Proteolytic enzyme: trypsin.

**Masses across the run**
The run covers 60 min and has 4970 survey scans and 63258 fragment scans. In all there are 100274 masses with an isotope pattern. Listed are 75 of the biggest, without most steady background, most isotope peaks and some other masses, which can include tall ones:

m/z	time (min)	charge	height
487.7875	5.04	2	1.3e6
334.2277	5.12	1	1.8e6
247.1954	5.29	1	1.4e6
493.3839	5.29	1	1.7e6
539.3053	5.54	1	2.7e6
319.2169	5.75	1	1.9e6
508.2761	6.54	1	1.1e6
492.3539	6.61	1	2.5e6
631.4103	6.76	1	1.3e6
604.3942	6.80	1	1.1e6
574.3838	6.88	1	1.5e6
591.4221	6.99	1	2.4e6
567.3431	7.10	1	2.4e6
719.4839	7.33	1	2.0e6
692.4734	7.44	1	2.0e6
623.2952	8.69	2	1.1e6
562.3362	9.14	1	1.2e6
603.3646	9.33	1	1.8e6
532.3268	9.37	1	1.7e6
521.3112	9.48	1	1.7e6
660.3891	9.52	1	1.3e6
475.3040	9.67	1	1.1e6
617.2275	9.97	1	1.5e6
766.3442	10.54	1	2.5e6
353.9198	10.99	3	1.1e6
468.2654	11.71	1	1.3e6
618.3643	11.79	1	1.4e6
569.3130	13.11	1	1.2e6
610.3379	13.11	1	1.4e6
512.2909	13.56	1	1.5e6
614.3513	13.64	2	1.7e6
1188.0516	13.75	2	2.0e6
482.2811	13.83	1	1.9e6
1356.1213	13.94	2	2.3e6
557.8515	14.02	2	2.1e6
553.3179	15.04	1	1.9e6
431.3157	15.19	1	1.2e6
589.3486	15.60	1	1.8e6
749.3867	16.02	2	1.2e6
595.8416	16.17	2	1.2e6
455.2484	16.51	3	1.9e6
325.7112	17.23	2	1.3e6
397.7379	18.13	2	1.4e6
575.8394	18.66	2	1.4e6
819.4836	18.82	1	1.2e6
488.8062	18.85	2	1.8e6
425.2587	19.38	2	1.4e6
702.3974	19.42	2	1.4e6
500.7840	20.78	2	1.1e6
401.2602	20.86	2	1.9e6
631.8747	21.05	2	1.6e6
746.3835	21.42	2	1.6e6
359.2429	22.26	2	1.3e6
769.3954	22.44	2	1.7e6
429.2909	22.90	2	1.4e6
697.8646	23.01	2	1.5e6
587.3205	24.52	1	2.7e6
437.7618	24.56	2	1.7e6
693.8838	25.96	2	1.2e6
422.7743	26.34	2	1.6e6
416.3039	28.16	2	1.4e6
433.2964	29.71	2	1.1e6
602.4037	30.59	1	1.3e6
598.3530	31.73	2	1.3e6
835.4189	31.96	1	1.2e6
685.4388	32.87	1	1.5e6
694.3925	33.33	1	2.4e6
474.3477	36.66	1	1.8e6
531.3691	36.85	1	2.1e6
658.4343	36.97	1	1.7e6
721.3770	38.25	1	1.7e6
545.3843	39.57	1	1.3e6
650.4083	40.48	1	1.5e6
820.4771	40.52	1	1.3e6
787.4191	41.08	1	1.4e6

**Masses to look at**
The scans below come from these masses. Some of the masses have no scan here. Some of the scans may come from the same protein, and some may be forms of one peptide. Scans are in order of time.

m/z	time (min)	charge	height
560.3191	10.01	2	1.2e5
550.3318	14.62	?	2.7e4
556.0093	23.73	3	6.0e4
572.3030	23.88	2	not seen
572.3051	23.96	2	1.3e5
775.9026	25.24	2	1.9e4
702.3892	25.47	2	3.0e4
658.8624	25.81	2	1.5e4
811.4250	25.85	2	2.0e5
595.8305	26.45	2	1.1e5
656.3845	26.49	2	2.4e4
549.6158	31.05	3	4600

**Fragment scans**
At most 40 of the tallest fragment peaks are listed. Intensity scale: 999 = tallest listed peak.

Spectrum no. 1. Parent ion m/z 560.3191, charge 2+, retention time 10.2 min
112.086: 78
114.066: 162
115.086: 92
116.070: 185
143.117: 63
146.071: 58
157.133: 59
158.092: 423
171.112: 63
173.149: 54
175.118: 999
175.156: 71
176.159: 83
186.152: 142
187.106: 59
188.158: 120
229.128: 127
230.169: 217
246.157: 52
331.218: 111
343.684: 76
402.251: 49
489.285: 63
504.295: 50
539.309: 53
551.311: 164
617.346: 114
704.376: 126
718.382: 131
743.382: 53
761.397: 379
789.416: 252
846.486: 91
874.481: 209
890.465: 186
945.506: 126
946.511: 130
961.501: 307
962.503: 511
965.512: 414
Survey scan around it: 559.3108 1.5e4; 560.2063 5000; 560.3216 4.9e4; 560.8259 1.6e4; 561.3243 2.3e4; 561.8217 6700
Sequence: (+229.16)-TASQSGLAR
Confidence in the match: near certain, 99%
Labelled peaks:
175.118,y1
158.092,y1-NH3
761.397,b6
789.416,y8
230.169,intact tag
874.481,b7
551.311,prec-H2O 2+
718.382,y7
946.511,b8 iso1
229.128,y2-NH3
704.376,b5
945.506,b8
617.346,b4
331.218,b1
846.486,a7
112.086,Imm-R-NH3
489.285,b3
143.117,internal GL-CO
171.112,internal GL
743.382,b6-H2O
246.157,y2
402.251,b2

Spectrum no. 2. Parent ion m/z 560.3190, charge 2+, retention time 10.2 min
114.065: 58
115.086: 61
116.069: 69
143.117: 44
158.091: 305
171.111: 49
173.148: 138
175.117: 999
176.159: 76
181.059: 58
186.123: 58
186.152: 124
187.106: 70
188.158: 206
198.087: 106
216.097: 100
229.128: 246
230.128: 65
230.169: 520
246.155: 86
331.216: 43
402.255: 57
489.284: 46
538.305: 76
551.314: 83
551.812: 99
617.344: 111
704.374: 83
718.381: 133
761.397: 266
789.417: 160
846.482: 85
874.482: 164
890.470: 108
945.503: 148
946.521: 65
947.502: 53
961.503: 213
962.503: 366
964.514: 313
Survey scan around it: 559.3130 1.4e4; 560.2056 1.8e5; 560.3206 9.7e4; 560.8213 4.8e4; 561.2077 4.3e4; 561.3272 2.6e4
Same precursor as scan 1 and at about the same time. The peaks in common include scan 1's b4, b5, b6, b7, y1, y2, y7 and y8.
Sequence: (+229.16)-TASQSGLAR
Confidence in the match: near certain, 99%
Labelled peaks:
175.117,y1
230.169,intact tag
158.091,y1-NH3
761.397,b6
229.128,y2-NH3
874.482,b7
789.417,y8
718.381,y7
617.344,b4
198.087,internal SQ-H2O
216.097,internal SQ
551.812,prec-H2O 2+ iso1
246.155,y2
846.482,a7
551.314,prec-H2O 2+
704.374,b5
402.255,b2
171.111,internal GL
489.284,b3
143.117,internal GL-CO
331.216,b1

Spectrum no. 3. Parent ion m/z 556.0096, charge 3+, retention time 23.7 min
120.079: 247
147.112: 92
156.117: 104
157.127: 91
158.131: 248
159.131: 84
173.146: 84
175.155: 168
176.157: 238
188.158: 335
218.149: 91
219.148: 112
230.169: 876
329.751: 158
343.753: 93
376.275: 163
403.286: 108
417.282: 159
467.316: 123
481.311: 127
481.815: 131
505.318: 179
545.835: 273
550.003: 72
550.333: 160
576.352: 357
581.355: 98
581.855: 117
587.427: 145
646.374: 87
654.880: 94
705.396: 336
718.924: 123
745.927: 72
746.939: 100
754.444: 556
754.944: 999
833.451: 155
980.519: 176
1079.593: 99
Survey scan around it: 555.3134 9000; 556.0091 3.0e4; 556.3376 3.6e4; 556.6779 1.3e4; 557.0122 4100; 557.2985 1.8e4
Sequence: (+229.16)-K(+229.16)VFQEAEK(+229.16)
Confidence in the match: near certain, 99%
Labelled peaks:
230.169,intact tag
576.352,y3
705.396,y4
545.835,b5 2+
120.079,Imm-F
505.318,y2
980.519,y6
376.275,y1
550.333,prec-NH3 3+
417.282,b3 2+
833.451,y5
587.427,b1
481.815,b4 2+ iso1
481.311,b4 2+
581.855,b6 2+ iso1
1079.593,y7
581.355,b6 2+
343.753,b2 2+
550.003,prec-H2O 3+

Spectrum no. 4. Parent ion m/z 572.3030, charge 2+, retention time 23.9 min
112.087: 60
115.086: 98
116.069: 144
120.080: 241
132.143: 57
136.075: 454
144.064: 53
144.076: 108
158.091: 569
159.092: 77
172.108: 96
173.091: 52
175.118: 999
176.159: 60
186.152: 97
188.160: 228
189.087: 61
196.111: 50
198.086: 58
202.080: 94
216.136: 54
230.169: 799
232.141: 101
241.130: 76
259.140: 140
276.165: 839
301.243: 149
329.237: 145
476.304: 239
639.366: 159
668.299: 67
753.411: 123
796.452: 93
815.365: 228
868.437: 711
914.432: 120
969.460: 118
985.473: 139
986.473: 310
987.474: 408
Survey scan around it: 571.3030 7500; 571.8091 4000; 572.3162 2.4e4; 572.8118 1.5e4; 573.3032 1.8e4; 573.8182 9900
Sequence: (+229.16)-VFYNDTR
Confidence in the match: very likely, 95%
Labelled peaks:
175.118,y1
276.165,y2
230.169,intact tag
868.437,b5
158.091,y1-NH3
136.075,Imm-Y
120.080,Imm-F
476.304,b2
815.365,y6
639.366,b3
301.243,a1
329.237,b1
259.140,y2-NH3
753.411,b4
668.299,y5
112.087,Imm-R-NH3

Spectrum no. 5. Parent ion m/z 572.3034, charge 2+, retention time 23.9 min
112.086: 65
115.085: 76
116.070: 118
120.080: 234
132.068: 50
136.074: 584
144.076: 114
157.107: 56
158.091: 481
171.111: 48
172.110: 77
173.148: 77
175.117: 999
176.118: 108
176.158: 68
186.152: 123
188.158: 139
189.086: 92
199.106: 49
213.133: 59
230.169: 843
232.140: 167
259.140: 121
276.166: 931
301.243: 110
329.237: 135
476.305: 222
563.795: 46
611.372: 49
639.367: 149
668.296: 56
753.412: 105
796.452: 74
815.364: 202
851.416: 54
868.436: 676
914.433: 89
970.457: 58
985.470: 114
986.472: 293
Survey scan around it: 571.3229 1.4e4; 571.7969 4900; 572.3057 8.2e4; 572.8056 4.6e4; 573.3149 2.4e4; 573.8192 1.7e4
Same precursor as scan 4 and at about the same time. Shared peaks include that scan's b2, b3, b4, b5, y1, y2, y5 and y6.
Sequence: (+229.16)-VFYNDTR
Confidence in the match: near certain, 98%
Labelled peaks:
175.117,y1
276.166,y2
230.169,intact tag
868.436,b5
136.074,Imm-Y
158.091,y1-NH3
120.080,Imm-F
476.305,b2
815.364,y6
639.367,b3
329.237,b1
259.140,y2-NH3
301.243,a1
753.412,b4
112.086,Imm-R-NH3
668.296,y5
157.107,y1-H2O
851.416,b5-NH3
611.372,a3

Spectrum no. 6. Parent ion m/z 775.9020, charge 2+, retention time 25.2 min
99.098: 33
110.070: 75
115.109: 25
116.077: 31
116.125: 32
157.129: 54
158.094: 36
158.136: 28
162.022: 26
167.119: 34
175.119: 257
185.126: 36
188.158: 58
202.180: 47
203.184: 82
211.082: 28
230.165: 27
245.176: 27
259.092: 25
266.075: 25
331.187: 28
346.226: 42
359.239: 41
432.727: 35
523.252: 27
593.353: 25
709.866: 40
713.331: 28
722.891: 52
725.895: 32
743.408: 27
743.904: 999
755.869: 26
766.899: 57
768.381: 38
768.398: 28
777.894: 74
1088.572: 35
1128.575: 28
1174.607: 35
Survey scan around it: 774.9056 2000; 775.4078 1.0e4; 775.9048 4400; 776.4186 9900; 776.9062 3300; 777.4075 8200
Sequence: (+229.16)-M(+15.99)SGGALTAEELAR
Confidence in the match: toss-up, 55%
Labelled peaks:
743.904,prec-CH4SO 2+
175.119,y1
766.899,prec-H2O 2+
359.239,y3
158.094,y1-NH3
1174.607,y12
1128.575,b10-CH4SO

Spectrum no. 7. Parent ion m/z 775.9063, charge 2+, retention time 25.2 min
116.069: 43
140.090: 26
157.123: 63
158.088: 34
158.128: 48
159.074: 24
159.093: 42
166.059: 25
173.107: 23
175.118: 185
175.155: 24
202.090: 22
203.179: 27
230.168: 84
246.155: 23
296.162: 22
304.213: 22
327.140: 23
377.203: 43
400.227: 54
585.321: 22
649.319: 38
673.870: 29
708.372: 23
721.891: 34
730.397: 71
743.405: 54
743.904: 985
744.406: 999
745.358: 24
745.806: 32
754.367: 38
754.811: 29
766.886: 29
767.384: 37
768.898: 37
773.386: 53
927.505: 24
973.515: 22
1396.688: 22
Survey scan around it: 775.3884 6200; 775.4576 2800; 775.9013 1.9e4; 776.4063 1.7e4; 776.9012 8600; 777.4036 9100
Sequence: (+229.16)-M(+15.99)SGGALTAEELAR
Confidence in the match: toss-up, 60%
Labelled peaks:
744.406,prec-CH4SO 2+ iso1
743.904,prec-CH4SO 2+
175.118,y1
230.168,intact tag
377.203,b1
649.319,b5
767.384,prec-NH3 2+
766.886,prec-H2O 2+
246.155,y2
585.321,b5-CH4SO
973.515,y9

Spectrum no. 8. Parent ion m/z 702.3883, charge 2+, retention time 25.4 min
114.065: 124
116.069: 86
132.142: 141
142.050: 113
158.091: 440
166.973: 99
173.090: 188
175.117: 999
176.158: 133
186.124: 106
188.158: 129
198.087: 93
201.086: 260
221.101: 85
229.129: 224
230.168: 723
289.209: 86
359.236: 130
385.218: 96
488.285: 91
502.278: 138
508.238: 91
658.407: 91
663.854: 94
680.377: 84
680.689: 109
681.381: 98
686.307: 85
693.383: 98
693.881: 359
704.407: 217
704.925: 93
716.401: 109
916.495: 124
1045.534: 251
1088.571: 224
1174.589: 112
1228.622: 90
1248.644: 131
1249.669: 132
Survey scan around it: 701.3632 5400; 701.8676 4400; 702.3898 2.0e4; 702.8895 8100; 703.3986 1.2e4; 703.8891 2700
Sequence: (+229.16)-SGGALTAEELAR
Confidence in the match: likely, 70%
Labelled peaks:
175.117,y1
230.168,intact tag
158.091,y1-NH3
693.881,prec-NH3 2+
201.086,internal AE
1045.534,b9
229.129,y2-NH3
173.090,internal TA
502.278,b4
359.236,y3
916.495,b8
716.401,b6
693.383,prec-H2O 2+
488.285,y4
289.209,a1

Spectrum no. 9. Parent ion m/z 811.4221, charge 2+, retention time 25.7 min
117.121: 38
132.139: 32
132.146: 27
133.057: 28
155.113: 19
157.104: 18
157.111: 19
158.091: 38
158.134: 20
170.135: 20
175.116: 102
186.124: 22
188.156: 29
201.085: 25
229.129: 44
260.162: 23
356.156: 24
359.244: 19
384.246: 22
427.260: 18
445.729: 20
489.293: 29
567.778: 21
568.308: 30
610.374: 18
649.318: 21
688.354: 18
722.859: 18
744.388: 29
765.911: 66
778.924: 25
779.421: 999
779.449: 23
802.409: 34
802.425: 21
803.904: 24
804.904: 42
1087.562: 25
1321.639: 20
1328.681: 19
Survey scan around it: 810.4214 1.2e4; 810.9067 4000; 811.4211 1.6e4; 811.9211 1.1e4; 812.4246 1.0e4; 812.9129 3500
Sequence: (+229.16)-AM(+15.99)SGGALTAEELAR
Confidence in the match: very likely, 90%
Labelled peaks:
779.421,prec-CH4SO 2+
175.116,y1
229.129,y2-NH3
158.091,y1-NH3
1087.562,y11
802.425,prec-H2O 2+
649.318,b5
1321.639,y13
359.244,y3
688.354,y6

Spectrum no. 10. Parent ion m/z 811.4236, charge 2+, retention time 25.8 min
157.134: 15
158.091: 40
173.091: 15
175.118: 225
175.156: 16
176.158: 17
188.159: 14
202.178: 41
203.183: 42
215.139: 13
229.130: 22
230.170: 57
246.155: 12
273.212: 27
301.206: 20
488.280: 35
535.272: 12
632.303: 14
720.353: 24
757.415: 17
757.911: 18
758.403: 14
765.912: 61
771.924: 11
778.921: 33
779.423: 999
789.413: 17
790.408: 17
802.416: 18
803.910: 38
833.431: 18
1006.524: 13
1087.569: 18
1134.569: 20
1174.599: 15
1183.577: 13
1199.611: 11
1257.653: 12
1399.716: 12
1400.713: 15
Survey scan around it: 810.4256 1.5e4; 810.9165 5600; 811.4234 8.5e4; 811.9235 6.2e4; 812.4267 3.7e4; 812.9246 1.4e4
Sequence: (+229.16)-AM(+15.99)SGGALTAEELAR
Confidence in the match: near certain, 99%
Labelled peaks:
779.423,prec-CH4SO 2+
175.118,y1
230.170,intact tag
158.091,y1-NH3
488.280,y4
273.212,a1
720.353,b6
229.130,y2-NH3
1134.569,b10
301.206,b1
1087.569,y11
833.431,b7
802.416,prec-H2O 2+
789.413,y7
1174.599,y12
246.155,y2
535.272,b3
1199.611,b11-CH4SO

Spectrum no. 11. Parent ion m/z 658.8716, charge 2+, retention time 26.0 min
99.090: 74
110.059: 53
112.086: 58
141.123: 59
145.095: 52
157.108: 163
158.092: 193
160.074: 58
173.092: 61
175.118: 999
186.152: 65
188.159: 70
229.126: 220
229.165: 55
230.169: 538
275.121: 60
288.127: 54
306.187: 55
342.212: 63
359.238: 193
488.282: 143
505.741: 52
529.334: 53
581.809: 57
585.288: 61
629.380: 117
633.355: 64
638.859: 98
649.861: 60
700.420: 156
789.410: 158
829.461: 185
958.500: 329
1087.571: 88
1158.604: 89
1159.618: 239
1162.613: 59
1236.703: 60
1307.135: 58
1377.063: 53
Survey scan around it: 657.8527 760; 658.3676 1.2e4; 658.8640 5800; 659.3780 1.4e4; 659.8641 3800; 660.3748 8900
Against scan 10, the neutral mass is about 305.10 Da lighter. The peaks in common include that scan's y1, y4 and y7. Moved by the same mass: scan 10's b10 to 829.461 (b7 here).
Sequence: (+229.16)-GGALTAEELAR
Confidence in the match: near certain, 99%
Labelled peaks:
175.118,y1
230.169,intact tag
958.500,b8
229.126,y2-NH3
158.092,y1-NH3
359.238,y3
829.461,b7
157.108,y1-H2O
789.410,y7
700.420,b6
488.282,y4
629.380,b5
342.212,y3-NH3
173.092,internal TA
649.861,prec-H2O 2+
112.086,Imm-R-NH3
145.095,internal TA-CO

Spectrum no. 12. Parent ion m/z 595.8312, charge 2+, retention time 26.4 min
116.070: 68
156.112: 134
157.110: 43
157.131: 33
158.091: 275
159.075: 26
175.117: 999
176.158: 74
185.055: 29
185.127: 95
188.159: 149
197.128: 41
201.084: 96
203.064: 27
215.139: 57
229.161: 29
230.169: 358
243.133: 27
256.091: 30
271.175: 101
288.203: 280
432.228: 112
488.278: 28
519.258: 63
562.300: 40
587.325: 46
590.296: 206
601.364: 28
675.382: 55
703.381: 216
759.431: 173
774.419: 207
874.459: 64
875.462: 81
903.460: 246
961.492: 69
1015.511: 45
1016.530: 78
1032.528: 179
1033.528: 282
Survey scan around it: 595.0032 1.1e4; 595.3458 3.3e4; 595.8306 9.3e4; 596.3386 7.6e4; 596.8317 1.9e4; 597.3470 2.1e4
Sequence: (+229.16)-SDSALAELR
Confidence in the match: near certain, 99%
Labelled peaks:
175.117,y1
230.169,intact tag
288.203,y2
158.091,y1-NH3
903.460,b7
703.381,b5
774.419,b6
590.296,b4
759.431,y7
432.228,b2
271.175,y2-NH3
201.084,internal AE
185.127,internal AL
875.462,a7
1016.530,b8
874.459,y8
519.258,b3
215.139,internal EL-CO
675.382,a5
587.325,prec-NH3 2+
562.300,a4
157.131,internal AL-CO
185.055,internal DS-H2O
601.364,y5
488.278,y4
203.064,internal DS
243.133,internal EL
159.075,internal SA

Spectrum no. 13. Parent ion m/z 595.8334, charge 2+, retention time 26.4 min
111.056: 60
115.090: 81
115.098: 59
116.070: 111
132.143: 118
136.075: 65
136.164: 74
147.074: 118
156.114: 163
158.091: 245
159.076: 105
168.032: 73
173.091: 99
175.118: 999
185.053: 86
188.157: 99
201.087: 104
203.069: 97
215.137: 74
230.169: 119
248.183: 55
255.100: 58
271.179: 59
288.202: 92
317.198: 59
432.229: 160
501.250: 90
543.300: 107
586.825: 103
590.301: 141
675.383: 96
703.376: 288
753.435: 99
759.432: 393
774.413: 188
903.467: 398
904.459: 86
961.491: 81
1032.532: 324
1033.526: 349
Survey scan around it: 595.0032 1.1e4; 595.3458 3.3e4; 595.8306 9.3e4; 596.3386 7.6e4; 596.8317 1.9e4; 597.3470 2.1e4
The same precursor as scan 12 and at about the same time. The peaks in common include scan 12's b2, b4, b5, b6, b7, y1, y2 and y7.
Sequence: (+229.16)-SDSALAELR
Confidence in the match: near certain, 99%
Labelled peaks:
175.118,y1
903.467,b7
759.432,y7
703.376,b5
158.091,y1-NH3
774.413,b6
432.229,b2
590.301,b4
230.169,intact tag
159.076,internal SA
201.087,internal AE
586.825,prec-H2O 2+
173.091,internal AE-CO
675.383,a5
288.202,y2
501.250,b3-H2O
271.179,y2-NH3
317.198,b1

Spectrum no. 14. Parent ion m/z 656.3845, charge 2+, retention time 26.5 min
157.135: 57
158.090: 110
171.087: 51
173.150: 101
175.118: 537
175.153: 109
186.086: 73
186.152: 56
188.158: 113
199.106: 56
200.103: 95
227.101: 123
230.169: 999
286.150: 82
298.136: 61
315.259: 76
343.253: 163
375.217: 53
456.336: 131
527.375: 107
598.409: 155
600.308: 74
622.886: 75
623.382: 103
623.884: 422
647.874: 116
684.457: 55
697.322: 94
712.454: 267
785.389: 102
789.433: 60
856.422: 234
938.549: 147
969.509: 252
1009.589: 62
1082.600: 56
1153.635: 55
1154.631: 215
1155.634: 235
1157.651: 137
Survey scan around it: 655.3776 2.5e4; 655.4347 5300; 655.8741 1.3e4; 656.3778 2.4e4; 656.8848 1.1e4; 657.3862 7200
Sequence: (+229.16)-LLAANPEAQR
Confidence in the match: near certain, 99%
Labelled peaks:
230.169,intact tag
175.118,y1
712.454,b5
969.509,y9
856.422,y8
343.253,b1
598.409,b4
938.549,b7
456.336,b2
227.101,internal PE
647.874,prec-NH3 2+
158.090,y1-NH3
527.375,b3
785.389,y7
200.103,internal AQ
697.322,y6-NH3
286.150,y2-NH3
315.259,a1
600.308,y5
186.086,internal AN
1009.589,b8
298.136,internal PEA
199.106,internal PE-CO
684.457,a5

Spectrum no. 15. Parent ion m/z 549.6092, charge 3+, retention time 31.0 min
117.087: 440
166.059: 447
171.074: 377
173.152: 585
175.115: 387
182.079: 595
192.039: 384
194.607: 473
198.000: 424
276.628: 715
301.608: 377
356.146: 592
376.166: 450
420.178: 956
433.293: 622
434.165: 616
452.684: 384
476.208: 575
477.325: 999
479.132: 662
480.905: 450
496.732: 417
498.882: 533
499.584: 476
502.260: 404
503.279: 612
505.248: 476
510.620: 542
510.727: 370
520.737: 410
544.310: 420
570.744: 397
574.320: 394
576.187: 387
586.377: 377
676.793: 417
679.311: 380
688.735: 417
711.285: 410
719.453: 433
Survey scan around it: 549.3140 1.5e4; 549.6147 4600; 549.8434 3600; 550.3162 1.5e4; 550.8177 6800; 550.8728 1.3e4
Sequence: (+229.16)-FAFELAPMQEHP with an M+1 precursor
Confidence in the match: toss-up, 45%
Could also be: (+229.16)-FAFELAPMQ(+0.98)EHP - long shot, 15%; (+229.16)-VEHGM(+15.99)RWLC(+57.02)GR with an M+1 precursor - long shot, 5%
Labelled peaks for the first candidate: no ion series assigned

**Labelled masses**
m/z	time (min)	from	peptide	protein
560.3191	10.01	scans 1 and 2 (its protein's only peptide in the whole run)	(+229.16)-TASQSGLAR	NADH dehydrogenase [ubiquinone] iron-sulfur protein 4, mitochondrial (A0A6A0A9A4) (rests on one peptide)
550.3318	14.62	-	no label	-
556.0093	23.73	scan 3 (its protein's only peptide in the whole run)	(+229.16)-K(+229.16)VFQEAEK(+229.16)	Uncharacterized protein cdc48 (A0A6A0AJ21) (rests on one peptide)
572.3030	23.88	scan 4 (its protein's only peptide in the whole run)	(+229.16)-VFYNDTR	26S proteasome regulatory subunit (A0A699Z5R5) (rests on one peptide)
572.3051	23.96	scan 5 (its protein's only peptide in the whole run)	(+229.16)-VFYNDTR	26S proteasome regulatory subunit (A0A699Z5R5) (rests on one peptide)
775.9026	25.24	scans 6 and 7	(+229.16)-M(+15.99)SGGALTAEELAR (uncertain)	Cytochrome P450 (A0A6A0A391), if the peptide is right
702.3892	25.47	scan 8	(+229.16)-SGGALTAEELAR (uncertain)	Cytochrome P450 (A0A6A0A391), if the peptide is right
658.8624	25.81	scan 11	(+229.16)-GGALTAEELAR	Cytochrome P450 (A0A6A0A391)
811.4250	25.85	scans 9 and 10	(+229.16)-AM(+15.99)SGGALTAEELAR	Cytochrome P450 (A0A6A0A391)
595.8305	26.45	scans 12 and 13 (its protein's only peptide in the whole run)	(+229.16)-SDSALAELR	Uncharacterized protein (A0A699ZAF0) (rests on one peptide)
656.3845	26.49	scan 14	(+229.16)-LLAANPEAQR	Cytochrome P450 (A0A6A0A391)
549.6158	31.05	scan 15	(+229.16)-FAFELAPMQEHP with an M+1 precursor (only a guess)	Cytochrome P450 (A0A6A0A391), if the peptide is right

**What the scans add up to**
- Scans 9, 10, 11 and 14: 3 peptides of Cytochrome P450 (HaLaN_24758, A0A6A0A391, Haematococcus lacustris). These scans cover residues 22-31 and 124-137 of its 263 residues. Scans 6, 7, 8 and 15 may belong here too.